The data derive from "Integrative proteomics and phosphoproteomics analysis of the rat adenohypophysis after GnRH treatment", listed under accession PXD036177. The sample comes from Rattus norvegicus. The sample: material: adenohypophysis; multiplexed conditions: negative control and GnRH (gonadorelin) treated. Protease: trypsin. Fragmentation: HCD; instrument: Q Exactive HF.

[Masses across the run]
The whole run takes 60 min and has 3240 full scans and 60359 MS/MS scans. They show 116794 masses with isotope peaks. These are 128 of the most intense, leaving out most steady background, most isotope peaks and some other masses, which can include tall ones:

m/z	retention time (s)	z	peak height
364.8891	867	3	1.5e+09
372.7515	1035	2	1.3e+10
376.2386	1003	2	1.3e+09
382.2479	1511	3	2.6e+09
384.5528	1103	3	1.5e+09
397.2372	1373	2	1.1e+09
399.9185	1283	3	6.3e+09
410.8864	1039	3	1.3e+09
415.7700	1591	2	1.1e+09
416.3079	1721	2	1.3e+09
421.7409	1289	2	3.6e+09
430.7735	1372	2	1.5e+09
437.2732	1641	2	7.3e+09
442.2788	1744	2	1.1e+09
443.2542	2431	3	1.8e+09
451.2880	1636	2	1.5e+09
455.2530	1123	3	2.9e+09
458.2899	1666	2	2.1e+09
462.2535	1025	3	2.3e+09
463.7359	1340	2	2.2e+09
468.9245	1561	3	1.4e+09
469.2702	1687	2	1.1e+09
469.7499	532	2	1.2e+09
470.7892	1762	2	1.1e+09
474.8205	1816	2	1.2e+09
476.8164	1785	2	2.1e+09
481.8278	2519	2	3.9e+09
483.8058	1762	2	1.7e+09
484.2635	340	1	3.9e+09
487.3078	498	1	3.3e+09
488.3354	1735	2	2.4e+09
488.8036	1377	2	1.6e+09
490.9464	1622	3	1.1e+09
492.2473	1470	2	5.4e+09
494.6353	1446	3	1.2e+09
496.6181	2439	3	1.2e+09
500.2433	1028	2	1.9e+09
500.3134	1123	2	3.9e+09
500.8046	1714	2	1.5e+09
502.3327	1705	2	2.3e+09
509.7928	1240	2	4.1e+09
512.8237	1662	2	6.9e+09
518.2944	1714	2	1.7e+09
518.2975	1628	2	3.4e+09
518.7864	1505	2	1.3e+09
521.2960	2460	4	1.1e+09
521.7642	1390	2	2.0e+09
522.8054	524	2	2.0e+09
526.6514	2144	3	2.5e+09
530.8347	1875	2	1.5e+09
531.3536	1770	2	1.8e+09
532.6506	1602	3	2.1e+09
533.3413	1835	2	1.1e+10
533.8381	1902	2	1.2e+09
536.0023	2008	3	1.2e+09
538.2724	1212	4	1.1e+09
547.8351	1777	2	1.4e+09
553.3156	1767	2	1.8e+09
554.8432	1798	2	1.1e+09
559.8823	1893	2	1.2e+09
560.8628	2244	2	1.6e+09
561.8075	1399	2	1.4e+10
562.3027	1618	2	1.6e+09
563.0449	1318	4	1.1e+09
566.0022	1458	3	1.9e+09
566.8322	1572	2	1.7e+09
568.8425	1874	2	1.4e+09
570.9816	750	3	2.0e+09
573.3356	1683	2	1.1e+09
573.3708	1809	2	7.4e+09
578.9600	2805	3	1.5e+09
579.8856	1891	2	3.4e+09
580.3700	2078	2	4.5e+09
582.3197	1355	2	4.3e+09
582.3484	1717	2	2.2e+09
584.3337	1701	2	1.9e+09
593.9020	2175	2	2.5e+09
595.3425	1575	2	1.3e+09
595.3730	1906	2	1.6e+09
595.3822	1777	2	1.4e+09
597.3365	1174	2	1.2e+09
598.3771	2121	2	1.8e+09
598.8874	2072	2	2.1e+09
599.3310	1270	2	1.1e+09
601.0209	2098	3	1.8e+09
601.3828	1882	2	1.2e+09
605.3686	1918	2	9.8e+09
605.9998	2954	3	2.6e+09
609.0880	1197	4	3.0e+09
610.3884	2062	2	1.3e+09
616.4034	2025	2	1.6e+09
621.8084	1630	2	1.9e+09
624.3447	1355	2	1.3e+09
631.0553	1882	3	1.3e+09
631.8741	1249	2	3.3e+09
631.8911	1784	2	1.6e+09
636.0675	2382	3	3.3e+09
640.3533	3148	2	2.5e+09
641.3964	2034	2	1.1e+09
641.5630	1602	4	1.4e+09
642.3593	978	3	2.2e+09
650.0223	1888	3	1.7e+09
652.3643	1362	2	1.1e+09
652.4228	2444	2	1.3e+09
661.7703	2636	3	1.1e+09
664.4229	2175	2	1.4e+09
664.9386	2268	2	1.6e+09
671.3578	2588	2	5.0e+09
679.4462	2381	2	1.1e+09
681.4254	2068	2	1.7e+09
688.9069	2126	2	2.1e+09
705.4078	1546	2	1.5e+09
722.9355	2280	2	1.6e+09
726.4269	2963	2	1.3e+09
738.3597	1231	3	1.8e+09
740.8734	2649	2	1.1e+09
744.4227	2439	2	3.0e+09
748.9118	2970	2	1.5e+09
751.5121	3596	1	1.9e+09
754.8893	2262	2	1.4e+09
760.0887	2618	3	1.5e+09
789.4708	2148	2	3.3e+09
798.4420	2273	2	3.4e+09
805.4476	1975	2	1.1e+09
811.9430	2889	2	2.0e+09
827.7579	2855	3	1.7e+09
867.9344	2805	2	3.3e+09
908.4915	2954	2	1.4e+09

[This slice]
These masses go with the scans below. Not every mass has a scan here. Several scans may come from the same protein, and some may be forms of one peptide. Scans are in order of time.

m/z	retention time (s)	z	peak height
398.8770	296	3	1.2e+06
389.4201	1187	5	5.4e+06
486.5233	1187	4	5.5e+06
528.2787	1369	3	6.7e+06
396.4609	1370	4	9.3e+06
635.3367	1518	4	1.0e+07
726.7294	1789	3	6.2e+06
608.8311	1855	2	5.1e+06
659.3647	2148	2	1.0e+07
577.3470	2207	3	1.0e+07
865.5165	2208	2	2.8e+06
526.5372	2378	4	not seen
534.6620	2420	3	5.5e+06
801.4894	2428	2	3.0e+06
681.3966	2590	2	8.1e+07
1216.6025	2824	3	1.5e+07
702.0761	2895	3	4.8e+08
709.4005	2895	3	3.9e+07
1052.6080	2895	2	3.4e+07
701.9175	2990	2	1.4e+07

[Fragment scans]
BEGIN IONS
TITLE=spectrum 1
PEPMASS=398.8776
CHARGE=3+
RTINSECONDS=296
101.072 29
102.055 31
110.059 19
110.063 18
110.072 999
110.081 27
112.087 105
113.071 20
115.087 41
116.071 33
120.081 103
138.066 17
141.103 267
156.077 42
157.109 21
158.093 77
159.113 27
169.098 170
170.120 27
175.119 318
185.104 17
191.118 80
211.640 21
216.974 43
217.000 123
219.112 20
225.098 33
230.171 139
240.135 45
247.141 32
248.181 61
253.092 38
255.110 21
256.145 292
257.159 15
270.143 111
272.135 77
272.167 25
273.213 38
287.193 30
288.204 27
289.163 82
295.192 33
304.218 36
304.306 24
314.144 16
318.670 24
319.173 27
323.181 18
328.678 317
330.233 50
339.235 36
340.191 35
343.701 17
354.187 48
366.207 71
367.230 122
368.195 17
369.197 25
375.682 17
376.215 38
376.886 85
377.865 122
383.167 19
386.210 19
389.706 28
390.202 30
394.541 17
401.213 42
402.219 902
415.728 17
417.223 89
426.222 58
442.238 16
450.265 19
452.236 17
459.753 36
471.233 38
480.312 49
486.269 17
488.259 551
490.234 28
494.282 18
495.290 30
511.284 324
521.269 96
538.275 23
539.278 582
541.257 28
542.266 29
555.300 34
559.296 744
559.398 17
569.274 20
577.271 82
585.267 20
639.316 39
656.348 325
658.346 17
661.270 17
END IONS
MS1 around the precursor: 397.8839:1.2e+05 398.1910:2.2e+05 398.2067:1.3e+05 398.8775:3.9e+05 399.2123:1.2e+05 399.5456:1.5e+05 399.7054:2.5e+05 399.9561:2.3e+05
Peaks accounted for: 175.119 = y1 | 289.163 = y2 | 417.223 = y3 | 488.259 = y4 | 559.296 = y5 | 656.348 = y6 | 328.678 = y6++ | 287.193 = b1 | 402.219 = b2 | 539.278 = b3 | 270.143 = b3++ | 318.670 = b4++ | 354.187 = b5++ | 389.706 = b6++ | 157.109 = y1-H2O | 158.093 = y1-NH3 | 272.135 = y2-NH3 | 471.233 = y4-NH3 | 542.266 = y5-NH3 | 639.316 = y6-NH3 | 521.269 = b3-H2O | 511.284 = a3 | 141.103 = int(PA-CO) | 169.098 = int(PA) | 225.098 = int(DH-CO) | 240.135 = int(PAA) | 253.092 = int(DH) | 314.144 = int(AQN) | 368.195 = int(PAAQ) | 101.072 = Imm-Q | 110.072 = Imm-H | 112.087 = Imm-R-NH3 | 230.171 = intact tag
First choice: [+229.1629]-GDHPAAQNR
Probability correct: 0.99

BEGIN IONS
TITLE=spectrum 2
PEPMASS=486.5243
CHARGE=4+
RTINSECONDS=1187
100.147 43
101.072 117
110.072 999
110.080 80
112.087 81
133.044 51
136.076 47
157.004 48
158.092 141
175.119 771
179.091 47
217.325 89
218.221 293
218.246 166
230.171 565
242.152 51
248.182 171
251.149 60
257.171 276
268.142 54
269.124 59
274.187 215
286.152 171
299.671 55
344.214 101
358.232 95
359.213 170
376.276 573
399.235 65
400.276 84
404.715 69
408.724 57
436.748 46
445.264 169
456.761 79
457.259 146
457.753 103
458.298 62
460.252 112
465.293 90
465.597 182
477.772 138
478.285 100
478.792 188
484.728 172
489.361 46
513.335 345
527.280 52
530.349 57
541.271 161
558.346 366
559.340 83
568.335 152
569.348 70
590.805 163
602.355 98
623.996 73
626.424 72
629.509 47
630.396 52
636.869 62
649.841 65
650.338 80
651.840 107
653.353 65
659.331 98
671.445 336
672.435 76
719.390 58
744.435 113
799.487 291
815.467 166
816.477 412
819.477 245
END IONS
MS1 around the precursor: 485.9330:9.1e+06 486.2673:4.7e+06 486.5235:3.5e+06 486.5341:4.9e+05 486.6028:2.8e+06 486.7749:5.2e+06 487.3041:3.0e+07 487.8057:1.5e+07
Peaks accounted for: 376.276 = y1 | 513.335 = y2 | 257.171 = y2++ | 626.424 = y3 | 568.335 = y7++ | 636.869 = y8++ | 359.213 = b1 | 404.715 = b5++ | 484.728 = b6++ | 541.271 = b7++ | 590.805 = b8++ | 659.331 = b9++ | 653.353 = b4-H2O | 101.072 = Imm-Q | 110.072 = Imm-H | 133.044 = Imm-C(cam) | 230.171 = intact tag
First choice: [+229.1629]-EQPSHC[+57.0215]LVHLHK[+229.1629]
Probability correct: 0.99

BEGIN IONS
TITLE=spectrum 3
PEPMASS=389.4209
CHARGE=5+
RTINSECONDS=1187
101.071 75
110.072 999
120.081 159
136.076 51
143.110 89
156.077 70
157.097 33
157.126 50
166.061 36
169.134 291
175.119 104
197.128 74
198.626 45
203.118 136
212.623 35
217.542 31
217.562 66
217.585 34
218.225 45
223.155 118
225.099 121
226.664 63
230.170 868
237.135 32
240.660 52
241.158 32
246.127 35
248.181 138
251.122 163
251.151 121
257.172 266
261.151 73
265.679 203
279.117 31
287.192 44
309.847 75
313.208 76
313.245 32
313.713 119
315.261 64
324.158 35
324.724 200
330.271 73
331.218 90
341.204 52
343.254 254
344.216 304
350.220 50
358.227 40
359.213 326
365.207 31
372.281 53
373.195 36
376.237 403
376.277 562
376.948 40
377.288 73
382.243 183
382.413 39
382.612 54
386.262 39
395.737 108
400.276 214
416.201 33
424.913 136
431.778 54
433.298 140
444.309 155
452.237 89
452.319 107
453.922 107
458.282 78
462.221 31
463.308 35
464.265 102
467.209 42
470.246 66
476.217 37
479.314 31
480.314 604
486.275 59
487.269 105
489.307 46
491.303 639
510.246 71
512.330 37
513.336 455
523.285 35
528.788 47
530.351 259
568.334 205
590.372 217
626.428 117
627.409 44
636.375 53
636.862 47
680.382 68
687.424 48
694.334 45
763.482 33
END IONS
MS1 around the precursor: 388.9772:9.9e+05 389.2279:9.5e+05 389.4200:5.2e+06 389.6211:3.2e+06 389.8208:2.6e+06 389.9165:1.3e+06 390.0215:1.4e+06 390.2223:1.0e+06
Same neutral mass as scan 2, in a different charge state and at about the same time. The peaks in common include that scan's b1, y1, y2, y2++, y7++ and y8++.
Peaks accounted for: 376.277 = y1 | 513.336 = y2 | 257.172 = y2++ | 313.713 = y3++ | 763.482 = y4 | 382.243 = y4++ | 431.778 = y5++ | 568.334 = y7++ | 636.862 = y8++ | 424.913 = y8+++ | 680.382 = y9++ | 453.922 = y9+++ | 486.275 = y10+++ | 359.213 = b1 | 487.269 = b2 | 470.246 = b2-NH3 | 476.217 = b6-NH3++ | 331.218 = a1 | 350.220 = int(LVH) | 694.334 = int(PSHC[+57.0215]LV) | 101.071 = Imm-Q | 110.072 = Imm-H | 230.170 = intact tag
First choice: [+229.1629]-EQPSHC[+57.0215]LVHLHK[+229.1629]
Probability correct: 0.99

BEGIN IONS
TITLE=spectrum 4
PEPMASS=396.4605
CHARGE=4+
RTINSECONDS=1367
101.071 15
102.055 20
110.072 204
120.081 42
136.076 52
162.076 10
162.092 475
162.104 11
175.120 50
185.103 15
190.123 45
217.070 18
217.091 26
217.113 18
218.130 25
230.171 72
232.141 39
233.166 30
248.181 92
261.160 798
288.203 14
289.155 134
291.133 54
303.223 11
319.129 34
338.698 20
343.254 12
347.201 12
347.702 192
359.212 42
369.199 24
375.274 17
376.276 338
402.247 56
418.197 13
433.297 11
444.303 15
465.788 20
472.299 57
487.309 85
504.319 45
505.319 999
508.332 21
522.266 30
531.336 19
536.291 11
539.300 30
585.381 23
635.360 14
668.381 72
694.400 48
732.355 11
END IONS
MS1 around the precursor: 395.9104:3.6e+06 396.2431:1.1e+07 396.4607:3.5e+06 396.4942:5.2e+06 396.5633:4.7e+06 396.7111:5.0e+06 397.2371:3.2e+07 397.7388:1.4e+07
Peaks accounted for: 175.120 = y1 | 232.141 = y2 | 369.199 = y3 | 185.103 = y3++ | 343.254 = b1 | 472.299 = b2 | 585.381 = b3 | 444.303 = a2 | 102.055 = Imm-E | 110.072 = Imm-H | 120.081 = Imm-F | 230.171 = intact tag
First choice: [+229.1629]-IELHESEFHGR
Probability correct: 0.90

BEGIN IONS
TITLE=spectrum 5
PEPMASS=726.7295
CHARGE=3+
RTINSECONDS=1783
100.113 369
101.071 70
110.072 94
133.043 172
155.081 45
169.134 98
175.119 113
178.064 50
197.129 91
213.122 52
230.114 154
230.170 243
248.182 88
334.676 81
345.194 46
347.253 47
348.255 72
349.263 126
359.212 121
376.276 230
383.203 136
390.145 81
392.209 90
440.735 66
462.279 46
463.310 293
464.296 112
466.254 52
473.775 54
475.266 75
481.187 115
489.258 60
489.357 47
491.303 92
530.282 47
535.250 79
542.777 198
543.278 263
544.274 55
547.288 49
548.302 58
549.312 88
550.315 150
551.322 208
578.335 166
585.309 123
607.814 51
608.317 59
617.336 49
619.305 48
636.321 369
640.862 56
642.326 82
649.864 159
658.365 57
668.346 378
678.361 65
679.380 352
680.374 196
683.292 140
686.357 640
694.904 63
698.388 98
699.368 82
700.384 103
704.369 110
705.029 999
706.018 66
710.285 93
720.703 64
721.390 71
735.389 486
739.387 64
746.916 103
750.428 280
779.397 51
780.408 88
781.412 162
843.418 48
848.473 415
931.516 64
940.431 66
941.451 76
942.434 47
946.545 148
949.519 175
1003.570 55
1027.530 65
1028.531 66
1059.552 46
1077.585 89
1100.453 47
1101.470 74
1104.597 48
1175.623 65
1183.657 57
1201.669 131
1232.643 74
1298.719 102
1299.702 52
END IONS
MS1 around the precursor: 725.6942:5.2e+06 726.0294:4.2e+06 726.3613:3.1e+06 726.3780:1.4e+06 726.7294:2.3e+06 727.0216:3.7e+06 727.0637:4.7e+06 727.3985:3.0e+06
Peaks accounted for: 376.276 = y1 | 463.310 = y2 | 578.335 = y3 | 679.380 = y4 | 750.428 = y5 | 946.545 = y7 | 473.775 = y7++ | 1003.570 = y8 | 1201.669 = y10 | 1298.719 = y11 | 649.864 = y11++ | 698.388 = y12++ | 746.916 = y13++ | 359.212 = b1 | 585.309 = b3 | 686.357 = b4 | 1175.623 = b9 | 1232.643 = b10 | 1183.657 = y10-H2O | 640.862 = y11-H2O++ | 668.346 = b4-H2O | 658.365 = a4 | 547.288 = int(PPPPTG) | 230.170 = intact tag
First choice: [+229.1629]-EPETPPPPTGPVATDSK[+229.1629]
Probability correct: 0.99

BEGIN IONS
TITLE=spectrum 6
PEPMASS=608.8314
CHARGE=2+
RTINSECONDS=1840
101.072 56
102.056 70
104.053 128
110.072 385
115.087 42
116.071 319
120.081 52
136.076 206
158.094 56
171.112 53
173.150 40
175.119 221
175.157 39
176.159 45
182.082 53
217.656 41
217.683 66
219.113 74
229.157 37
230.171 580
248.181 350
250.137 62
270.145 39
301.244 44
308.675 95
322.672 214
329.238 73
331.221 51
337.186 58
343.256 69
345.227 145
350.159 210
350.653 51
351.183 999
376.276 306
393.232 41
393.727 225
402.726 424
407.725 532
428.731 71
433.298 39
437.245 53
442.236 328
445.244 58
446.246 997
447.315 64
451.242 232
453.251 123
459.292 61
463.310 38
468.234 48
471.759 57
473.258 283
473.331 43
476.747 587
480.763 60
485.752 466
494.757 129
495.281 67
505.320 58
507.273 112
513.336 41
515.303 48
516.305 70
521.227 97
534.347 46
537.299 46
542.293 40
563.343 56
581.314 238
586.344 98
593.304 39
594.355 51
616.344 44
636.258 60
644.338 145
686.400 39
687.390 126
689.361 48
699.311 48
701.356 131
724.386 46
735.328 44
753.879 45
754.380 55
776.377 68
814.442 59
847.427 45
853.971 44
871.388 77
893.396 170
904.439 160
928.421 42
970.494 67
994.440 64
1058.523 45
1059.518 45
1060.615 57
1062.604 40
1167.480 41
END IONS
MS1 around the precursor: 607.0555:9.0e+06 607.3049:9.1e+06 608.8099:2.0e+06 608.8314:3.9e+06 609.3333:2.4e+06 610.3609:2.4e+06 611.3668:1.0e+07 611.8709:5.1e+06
Peaks accounted for: 116.071 = y1 | 229.157 = y2 | 516.305 = y5 | 393.232 = b1 | 507.273 = b2 | 644.338 = b3 | 701.356 = b4 | 351.183 = b4++ | 814.442 = b5 | 407.725 = b5++ | 451.242 = b6++ | 494.757 = b7++ | 442.236 = b6-H2O++ | 970.494 = b7-H2O | 485.752 = b7-H2O++ | 542.293 = b8-H2O++ | 616.344 = a3 | 110.072 = Imm-H | 136.076 = Imm-Y | 230.171 = intact tag
First choice: [+229.1629]-YNHGLSSLP
Probability correct: 0.99

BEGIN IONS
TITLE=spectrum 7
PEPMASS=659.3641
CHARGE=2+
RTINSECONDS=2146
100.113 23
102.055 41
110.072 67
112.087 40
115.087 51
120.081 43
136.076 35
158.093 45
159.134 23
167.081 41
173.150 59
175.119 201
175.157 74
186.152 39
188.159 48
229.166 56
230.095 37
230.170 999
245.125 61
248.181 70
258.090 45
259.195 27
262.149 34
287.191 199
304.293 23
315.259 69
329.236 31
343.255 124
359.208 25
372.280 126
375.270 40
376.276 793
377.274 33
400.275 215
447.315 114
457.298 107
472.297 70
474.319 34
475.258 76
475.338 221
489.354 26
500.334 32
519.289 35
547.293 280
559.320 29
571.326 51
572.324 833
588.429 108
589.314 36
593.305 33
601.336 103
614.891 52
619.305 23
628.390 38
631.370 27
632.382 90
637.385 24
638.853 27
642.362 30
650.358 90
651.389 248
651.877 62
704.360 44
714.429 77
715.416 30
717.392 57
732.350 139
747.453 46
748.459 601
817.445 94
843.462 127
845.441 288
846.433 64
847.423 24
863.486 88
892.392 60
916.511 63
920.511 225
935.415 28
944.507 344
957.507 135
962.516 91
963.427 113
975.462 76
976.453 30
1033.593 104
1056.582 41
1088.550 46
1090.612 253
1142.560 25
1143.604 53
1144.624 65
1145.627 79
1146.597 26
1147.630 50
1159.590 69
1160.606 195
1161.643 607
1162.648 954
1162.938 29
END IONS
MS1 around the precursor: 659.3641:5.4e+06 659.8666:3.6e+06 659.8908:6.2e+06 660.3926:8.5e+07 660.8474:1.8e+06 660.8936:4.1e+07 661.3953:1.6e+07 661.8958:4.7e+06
Peaks accounted for: 175.119 = y1 | 262.149 = y2 | 475.258 = y4 | 717.392 = y6 | 846.433 = y7 | 975.462 = y8 | 343.255 = b1 | 472.297 = b2 | 601.336 = b3 | 714.429 = b4 | 843.462 = b5 | 957.507 = b6 | 1056.582 = b7 | 1143.604 = b8 | 158.093 = y1-NH3 | 245.125 = y2-NH3 | 315.259 = a1 | 650.358 = precursor-H2O++ | 102.055 = Imm-E | 112.087 = Imm-R-NH3 | 230.170 = intact tag
First choice: [+229.1629]-LEELENVSR
Probability correct: 0.90

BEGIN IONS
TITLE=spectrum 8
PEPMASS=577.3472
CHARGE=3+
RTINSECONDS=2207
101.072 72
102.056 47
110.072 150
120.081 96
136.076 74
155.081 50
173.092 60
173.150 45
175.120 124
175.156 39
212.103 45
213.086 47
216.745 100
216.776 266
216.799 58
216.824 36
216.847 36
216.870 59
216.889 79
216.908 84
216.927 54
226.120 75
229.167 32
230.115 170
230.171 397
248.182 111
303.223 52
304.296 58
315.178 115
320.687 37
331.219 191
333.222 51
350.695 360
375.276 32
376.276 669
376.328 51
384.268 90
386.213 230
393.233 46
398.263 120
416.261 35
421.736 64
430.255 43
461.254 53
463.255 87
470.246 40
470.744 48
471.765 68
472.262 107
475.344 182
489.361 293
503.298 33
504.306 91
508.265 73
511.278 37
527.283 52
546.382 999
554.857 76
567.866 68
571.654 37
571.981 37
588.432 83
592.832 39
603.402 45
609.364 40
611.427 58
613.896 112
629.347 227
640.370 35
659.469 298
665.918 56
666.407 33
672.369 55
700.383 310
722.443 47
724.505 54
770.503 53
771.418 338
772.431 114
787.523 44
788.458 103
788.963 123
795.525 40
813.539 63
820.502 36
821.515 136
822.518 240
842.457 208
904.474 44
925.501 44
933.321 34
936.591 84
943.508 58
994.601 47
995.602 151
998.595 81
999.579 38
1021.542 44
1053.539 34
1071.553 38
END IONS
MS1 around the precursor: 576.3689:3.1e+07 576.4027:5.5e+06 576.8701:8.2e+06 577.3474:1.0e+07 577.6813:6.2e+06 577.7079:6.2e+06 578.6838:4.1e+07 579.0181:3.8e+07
Peaks accounted for: 376.276 = y1 | 489.361 = y2 | 546.382 = y3 | 659.469 = y4 | 787.523 = y5 | 629.347 = b4 | 700.383 = b5 | 771.418 = b6 | 842.457 = b7 | 943.508 = b8 | 1071.553 = b9 | 770.503 = y5-NH3 | 925.501 = b8-H2O | 101.072 = Imm-Q | 102.056 = Imm-E | 230.171 = intact tag
First choice: [+229.1629]-AAQEAAATQLGLK[+229.1629]
Probability correct: 0.99

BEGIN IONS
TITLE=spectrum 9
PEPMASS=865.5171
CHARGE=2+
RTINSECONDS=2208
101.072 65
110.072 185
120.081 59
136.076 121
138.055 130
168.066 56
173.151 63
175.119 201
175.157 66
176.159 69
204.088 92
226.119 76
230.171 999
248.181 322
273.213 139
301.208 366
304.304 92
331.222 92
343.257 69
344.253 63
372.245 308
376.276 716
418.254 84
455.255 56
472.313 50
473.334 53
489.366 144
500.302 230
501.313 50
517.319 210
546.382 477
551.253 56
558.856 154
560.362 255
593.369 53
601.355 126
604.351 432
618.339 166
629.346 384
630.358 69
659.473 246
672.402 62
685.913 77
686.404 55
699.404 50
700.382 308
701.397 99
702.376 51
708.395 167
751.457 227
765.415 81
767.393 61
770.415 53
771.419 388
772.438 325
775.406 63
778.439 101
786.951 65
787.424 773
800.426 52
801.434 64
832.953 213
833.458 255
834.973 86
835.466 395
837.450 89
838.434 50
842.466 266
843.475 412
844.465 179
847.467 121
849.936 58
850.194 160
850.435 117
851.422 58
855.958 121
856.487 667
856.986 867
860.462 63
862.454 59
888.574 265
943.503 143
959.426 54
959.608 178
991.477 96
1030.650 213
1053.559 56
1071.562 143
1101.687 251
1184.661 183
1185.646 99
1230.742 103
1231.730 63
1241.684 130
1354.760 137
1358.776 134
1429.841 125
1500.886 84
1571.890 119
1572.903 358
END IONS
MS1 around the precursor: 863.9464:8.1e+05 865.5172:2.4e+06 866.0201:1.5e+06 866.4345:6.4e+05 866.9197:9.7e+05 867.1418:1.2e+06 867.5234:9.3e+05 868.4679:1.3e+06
The same neutral mass as scan 8, in a different charge state and at about the same time. The peaks in common include scan 8's b6, b7, b8, b9, y1, y2, y3 and y4.
Peaks accounted for: 376.276 = y1 | 489.366 = y2 | 546.382 = y3 | 659.473 = y4 | 888.574 = y6 | 959.608 = y7 | 1030.650 = y8 | 1101.687 = y9 | 1230.742 = y10 | 1358.776 = y11 | 1429.841 = y12 | 301.208 = b1 | 372.245 = b2 | 500.302 = b3 | 629.346 = b4 | 700.382 = b5 | 771.419 = b6 | 842.466 = b7 | 943.503 = b8 | 1071.562 = b9 | 1184.661 = b10 | 1241.684 = b11 | 1354.760 = b12 | 1053.559 = b9-H2O | 273.213 = a1 | 344.253 = a2 | 472.313 = a3 | 601.355 = a4 | 856.986 = precursor-NH3++ | 101.072 = Imm-Q | 230.171 = intact tag
First choice: [+229.1629]-AAQEAAATQLGLK[+229.1629]
Probability correct: 0.99

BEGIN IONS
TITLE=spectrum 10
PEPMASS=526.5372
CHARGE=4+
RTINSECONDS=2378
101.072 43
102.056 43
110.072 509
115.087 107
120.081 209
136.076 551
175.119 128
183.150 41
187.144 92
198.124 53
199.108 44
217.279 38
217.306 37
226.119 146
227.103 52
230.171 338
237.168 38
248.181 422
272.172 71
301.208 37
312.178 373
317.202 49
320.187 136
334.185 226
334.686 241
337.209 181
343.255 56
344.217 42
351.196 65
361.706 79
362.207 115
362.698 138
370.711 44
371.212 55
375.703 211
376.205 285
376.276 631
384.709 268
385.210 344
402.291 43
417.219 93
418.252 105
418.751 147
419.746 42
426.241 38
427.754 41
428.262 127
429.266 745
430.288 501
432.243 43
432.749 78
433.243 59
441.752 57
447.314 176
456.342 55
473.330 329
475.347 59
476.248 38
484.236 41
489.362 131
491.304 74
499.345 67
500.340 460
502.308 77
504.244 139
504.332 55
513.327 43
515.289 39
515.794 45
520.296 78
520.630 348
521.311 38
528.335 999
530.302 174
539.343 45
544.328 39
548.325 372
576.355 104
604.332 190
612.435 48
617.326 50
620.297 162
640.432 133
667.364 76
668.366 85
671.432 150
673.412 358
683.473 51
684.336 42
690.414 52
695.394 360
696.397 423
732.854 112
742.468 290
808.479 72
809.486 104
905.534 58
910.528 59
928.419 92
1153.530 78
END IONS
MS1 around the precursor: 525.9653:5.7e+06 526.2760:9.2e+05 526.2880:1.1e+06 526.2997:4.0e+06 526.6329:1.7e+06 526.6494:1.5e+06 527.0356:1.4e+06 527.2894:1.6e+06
Peaks accounted for: 376.276 = y1 | 504.332 = y2 | 690.414 = y3 | 344.217 = b1 | 504.244 = b2 | 617.326 = b3 | 476.248 = a2 | 101.072 = Imm-Q | 110.072 = Imm-H | 136.076 = Imm-Y | 230.171 = intact tag
First choice: [+229.1629]-NC[+57.0215]IPQYTLGHWQK[+229.1629]
Probability correct: 0.90

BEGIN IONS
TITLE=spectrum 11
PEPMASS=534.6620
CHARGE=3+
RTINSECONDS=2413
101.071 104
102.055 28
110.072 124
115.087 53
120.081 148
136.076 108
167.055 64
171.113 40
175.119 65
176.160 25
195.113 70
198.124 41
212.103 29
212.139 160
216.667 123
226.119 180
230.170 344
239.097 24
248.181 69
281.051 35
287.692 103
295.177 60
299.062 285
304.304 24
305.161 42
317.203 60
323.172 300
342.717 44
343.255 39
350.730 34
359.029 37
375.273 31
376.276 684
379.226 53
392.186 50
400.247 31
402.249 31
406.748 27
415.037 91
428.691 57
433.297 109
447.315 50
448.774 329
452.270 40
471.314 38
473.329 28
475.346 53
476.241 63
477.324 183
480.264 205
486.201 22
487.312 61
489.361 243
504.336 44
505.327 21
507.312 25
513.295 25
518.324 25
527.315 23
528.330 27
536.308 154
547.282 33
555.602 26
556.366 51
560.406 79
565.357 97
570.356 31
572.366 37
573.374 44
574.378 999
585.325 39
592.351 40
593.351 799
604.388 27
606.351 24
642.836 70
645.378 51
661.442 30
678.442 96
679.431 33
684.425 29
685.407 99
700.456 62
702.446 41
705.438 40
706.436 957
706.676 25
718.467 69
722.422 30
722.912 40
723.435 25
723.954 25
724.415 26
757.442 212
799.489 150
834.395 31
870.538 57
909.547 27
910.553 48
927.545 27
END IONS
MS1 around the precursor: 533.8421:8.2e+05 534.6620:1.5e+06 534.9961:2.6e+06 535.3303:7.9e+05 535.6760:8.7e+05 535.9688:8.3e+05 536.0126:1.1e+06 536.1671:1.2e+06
Peaks accounted for: 376.276 = y1 | 477.324 = y2 | 574.378 = y3 | 287.692 = y3++ | 799.489 = y5 | 400.247 = y5++ | 448.774 = y6++ | 317.203 = b1 | 480.264 = b2 | 593.351 = b3 | 706.436 = b4 | 556.366 = y3-H2O | 684.425 = y4-H2O | 685.407 = y4-NH3 | 342.717 = y4-H2O++ | 452.270 = a2 | 565.357 = a3 | 678.442 = a4 | 195.113 = int(PP) | 198.124 = int(PQ-CO) | 226.119 = int(PQ) | 323.172 = int(PPQ) | 101.071 = Imm-Q | 136.076 = Imm-Y | 230.170 = intact tag
First choice: [+229.1629]-SYLLPPQPTK[+229.1629]
Probability correct: 0.99

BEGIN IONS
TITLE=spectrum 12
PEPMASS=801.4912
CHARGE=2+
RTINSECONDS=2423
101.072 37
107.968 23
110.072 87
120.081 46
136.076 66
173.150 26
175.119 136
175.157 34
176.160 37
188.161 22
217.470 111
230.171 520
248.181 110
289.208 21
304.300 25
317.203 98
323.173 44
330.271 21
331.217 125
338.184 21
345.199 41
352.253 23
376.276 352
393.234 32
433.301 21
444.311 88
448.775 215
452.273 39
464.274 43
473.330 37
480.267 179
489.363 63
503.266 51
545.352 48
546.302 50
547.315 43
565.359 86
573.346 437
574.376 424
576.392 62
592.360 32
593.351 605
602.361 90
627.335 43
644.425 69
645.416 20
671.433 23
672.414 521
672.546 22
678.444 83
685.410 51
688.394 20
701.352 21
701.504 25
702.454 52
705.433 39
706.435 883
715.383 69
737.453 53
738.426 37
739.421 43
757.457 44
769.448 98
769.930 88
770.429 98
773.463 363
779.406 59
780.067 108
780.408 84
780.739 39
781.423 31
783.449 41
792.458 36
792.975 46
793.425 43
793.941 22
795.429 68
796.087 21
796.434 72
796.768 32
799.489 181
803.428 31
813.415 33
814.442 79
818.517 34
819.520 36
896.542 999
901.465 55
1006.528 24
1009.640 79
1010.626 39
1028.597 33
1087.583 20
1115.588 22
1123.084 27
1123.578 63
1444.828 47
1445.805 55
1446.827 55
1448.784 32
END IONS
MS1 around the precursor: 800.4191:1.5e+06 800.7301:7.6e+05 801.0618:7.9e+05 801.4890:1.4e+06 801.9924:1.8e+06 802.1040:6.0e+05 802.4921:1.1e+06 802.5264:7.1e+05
The same neutral mass as scan 11, at another charge and at about the same time. The peaks in common include that scan's b1, b2, b3, b4, y1, y3, y5 and y6++.
Peaks accounted for: 376.276 = y1 | 574.376 = y3 | 799.489 = y5 | 896.542 = y6 | 448.775 = y6++ | 317.203 = b1 | 480.267 = b2 | 593.351 = b3 | 706.435 = b4 | 1028.597 = b7 | 685.410 = y4-NH3 | 289.208 = a1 | 452.273 = a2 | 565.359 = a3 | 678.444 = a4 | 792.975 = precursor-NH3++ | 323.173 = int(PPQ) | 101.072 = Imm-Q | 136.076 = Imm-Y | 230.171 = intact tag
First choice: [+229.1629]-SYLLPPQPTK[+229.1629]
Probability correct: 0.98

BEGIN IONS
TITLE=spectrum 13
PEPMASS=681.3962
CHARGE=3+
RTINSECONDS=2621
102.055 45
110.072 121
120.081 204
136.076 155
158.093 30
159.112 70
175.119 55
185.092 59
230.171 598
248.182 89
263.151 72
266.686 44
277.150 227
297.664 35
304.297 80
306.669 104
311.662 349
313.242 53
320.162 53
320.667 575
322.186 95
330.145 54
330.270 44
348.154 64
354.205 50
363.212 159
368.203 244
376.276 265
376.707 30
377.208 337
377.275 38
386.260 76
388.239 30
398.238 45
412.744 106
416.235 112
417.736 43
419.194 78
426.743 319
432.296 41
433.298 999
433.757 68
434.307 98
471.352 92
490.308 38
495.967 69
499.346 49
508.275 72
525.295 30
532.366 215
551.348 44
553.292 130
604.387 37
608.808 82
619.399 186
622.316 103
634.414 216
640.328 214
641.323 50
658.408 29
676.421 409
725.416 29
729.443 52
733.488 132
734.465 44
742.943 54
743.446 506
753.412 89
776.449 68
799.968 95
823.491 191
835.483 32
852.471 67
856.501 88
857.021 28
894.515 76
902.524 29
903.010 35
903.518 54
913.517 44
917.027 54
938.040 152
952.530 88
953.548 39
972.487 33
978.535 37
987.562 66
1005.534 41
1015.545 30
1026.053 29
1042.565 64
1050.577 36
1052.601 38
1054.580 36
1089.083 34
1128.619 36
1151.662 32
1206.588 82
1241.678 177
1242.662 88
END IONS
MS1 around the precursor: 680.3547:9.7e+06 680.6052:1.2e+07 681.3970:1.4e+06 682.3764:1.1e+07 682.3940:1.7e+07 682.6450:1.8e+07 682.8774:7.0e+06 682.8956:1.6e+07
Peaks accounted for: -
First choice: no reliable match
Several fragments fit a peptide of similar m/z: [+229.1629]-GEHSIVYLK[+229.1629]PSYAFGSVGK[+229.1629], 4+, precursor 682.39. Ions: 376.276 = y1 | 416.235 = b2 | 433.298 = y2 | 532.366 = y3 | 553.292 = b3 | 619.399 = y4 | 640.328 = b4 | 676.421 = y5 | 753.412 = b5 | 823.491 = y6 | 1015.545 = b7 | 1128.619 = b8 | 1241.678 = y10

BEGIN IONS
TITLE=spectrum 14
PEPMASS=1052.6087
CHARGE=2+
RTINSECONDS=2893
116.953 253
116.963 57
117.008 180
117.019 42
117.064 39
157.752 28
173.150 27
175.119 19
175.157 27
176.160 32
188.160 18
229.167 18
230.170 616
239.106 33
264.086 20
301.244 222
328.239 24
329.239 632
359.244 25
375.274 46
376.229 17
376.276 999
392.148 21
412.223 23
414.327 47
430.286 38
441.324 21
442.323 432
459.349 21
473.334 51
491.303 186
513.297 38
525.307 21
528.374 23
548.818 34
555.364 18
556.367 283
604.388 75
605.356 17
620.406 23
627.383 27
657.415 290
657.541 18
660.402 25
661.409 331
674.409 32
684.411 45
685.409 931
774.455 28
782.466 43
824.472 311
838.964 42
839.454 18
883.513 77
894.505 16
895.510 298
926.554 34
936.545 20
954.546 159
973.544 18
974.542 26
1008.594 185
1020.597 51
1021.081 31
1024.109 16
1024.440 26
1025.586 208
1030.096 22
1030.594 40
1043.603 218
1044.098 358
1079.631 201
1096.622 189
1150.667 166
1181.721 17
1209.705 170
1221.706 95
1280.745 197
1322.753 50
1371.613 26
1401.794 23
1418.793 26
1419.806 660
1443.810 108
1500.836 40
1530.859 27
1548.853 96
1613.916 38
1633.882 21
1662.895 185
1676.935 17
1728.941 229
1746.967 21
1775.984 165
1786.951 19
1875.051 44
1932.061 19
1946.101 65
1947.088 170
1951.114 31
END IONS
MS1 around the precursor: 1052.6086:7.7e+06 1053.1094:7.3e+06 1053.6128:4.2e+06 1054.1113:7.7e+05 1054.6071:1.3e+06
Peaks accounted for: 376.276 = y1 | 491.303 = y2 | 604.388 = y3 | 661.409 = y4 | 824.472 = y5 | 895.510 = y6 | 1008.594 = y7 | 1079.631 = y8 | 1150.667 = y9 | 1221.706 = y10 | 1322.753 = y11 | 1419.806 = y12 | 1548.853 = y13 | 1662.895 = y14 | 1775.984 = y15 | 329.239 = b1 | 442.323 = b2 | 556.367 = b3 | 685.409 = b4 | 782.466 = b5 | 883.513 = b6 | 954.546 = b7 | 1025.586 = b8 | 1096.622 = b9 | 1209.705 = b10 | 1280.745 = b11 | 1443.810 = b12 | 1500.836 = b13 | 1613.916 = b14 | 1728.941 = b15 | 1401.794 = y12-H2O | 936.545 = b7-H2O | 301.244 = a1 | 414.327 = a2 | 528.374 = a3 | 657.415 = a4 | 926.554 = a7 | 1043.603 = precursor-H2O++ | 1044.098 = precursor-NH3++ | 412.223 = int(PTAAA) | 525.307 = int(PTAAAL) | 230.170 = intact tag
First choice: [+229.1629]-VINEPTAAALAYGLDK[+229.1629]
Probability correct: 0.99

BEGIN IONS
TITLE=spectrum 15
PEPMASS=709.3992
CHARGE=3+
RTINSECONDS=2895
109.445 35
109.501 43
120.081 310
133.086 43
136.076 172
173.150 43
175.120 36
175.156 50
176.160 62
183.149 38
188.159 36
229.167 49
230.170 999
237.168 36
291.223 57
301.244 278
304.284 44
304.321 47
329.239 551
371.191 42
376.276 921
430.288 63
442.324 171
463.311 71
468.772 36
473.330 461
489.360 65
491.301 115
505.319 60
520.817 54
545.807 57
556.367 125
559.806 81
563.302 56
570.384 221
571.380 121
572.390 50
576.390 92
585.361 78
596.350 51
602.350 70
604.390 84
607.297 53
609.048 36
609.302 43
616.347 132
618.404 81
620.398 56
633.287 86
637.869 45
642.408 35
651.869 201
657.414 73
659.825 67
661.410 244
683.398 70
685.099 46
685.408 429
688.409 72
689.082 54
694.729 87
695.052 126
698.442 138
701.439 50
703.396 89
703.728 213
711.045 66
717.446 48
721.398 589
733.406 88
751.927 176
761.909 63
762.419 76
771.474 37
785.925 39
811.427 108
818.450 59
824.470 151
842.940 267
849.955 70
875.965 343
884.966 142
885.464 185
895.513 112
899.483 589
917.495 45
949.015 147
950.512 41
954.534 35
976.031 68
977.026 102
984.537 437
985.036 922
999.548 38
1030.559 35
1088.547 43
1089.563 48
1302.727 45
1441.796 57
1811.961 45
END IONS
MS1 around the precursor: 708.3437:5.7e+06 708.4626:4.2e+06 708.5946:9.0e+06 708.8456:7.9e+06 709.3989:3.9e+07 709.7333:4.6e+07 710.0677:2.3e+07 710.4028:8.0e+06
Peaks accounted for: -
First choice: unidentified

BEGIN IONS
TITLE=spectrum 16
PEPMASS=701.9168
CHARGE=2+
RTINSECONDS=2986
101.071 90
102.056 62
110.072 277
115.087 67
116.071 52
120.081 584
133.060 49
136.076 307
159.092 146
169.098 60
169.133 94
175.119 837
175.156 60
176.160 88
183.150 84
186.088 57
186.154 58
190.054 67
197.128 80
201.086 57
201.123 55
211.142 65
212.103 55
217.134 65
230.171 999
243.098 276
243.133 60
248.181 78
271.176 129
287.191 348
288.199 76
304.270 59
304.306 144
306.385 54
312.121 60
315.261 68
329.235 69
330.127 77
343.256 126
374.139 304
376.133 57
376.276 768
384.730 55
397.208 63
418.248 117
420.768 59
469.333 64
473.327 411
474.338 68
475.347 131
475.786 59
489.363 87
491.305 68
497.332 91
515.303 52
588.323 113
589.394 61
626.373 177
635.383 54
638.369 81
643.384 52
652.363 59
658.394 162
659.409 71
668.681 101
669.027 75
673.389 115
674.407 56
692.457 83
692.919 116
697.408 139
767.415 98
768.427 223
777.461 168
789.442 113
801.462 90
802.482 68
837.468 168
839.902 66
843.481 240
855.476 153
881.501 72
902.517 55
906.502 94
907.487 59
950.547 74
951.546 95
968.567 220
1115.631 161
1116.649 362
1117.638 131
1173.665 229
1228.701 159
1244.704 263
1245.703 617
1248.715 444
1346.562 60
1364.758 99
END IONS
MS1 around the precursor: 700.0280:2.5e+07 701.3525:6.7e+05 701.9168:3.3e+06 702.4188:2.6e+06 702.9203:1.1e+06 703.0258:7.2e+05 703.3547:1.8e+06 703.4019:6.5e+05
Peaks accounted for: 175.119 = y1 | 288.199 = y2 | 635.383 = y5 | 777.461 = y7 | 906.502 = y8 | 1116.649 = y10 | 287.191 = b1 | 497.332 = b3 | 626.373 = b4 | 697.408 = b5 | 855.476 = b7 | 968.567 = b8 | 1115.631 = b9 | 1228.701 = b10 | 271.176 = y2-NH3 | 418.248 = y3-NH3 | 837.468 = b7-H2O | 950.547 = b8-H2O | 469.333 = a3 | 692.919 = precursor-H2O++ | 102.056 = Imm-E | 120.081 = Imm-F | 230.171 = intact tag
First choice: [+229.1629]-GPIEAASLFLR
Probability correct: 0.99

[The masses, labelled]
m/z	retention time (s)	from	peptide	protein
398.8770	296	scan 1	[+229.1629]-GDHPAAQNR	Ppox
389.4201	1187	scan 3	[+229.1629]-EQPSHC[+57.0215]LVHLHK[+229.1629]	Ppox
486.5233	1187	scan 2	[+229.1629]-EQPSHC[+57.0215]LVHLHK[+229.1629]	Ppox
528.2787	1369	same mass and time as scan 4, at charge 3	[+229.1629]-IELHESEFHGR	Rcan3
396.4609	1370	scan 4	[+229.1629]-IELHESEFHGR	Rcan3
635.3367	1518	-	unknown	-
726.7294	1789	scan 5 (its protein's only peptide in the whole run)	[+229.1629]-EPETPPPPTGPVATDSK[+229.1629]	UPF0235 protein C15orf40 homolog (Q505I4) (rests on one peptide)
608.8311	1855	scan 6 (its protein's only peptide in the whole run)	[+229.1629]-YNHGLSSLP	Chchd10 (rests on one peptide)
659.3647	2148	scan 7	[+229.1629]-LEELENVSR	Rig1
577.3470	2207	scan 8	[+229.1629]-AAQEAAATQLGLK[+229.1629]	Ppox
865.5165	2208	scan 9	[+229.1629]-AAQEAAATQLGLK[+229.1629]	Ppox
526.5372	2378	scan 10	[+229.1629]-NC[+57.0215]IPQYTLGHWQK[+229.1629]	Ppox
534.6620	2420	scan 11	[+229.1629]-SYLLPPQPTK[+229.1629]	Rcan3
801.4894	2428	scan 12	[+229.1629]-SYLLPPQPTK[+229.1629]	Rcan3
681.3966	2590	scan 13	unknown	-
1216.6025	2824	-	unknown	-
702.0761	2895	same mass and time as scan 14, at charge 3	[+229.1629]-VINEPTAAALAYGLDK[+229.1629]	Hspa9
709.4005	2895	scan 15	unknown	-
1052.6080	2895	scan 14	[+229.1629]-VINEPTAAALAYGLDK[+229.1629]	Hspa9
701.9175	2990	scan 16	[+229.1629]-GPIEAASLFLR	Rig1

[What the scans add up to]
- Scans 1, 2, 3, 8, 9 and 10: 4 peptides of Amine oxidase (Ppox, D3ZVN7). These scans cover residues 100-108 and 403-440 of its 488 residues.
- Scans 4, 11 and 12: 2 peptides of RCAN family member 3 (Rcan3, F7ENE7). These scans cover residues 275-285 and 304-313 of its 409 residues.
- Scans 7 and 16: 2 peptides of RNA helicase (Rig1, A0A8I6GKW7). These scans cover residues 49-59 and 595-603 of its 926 residues.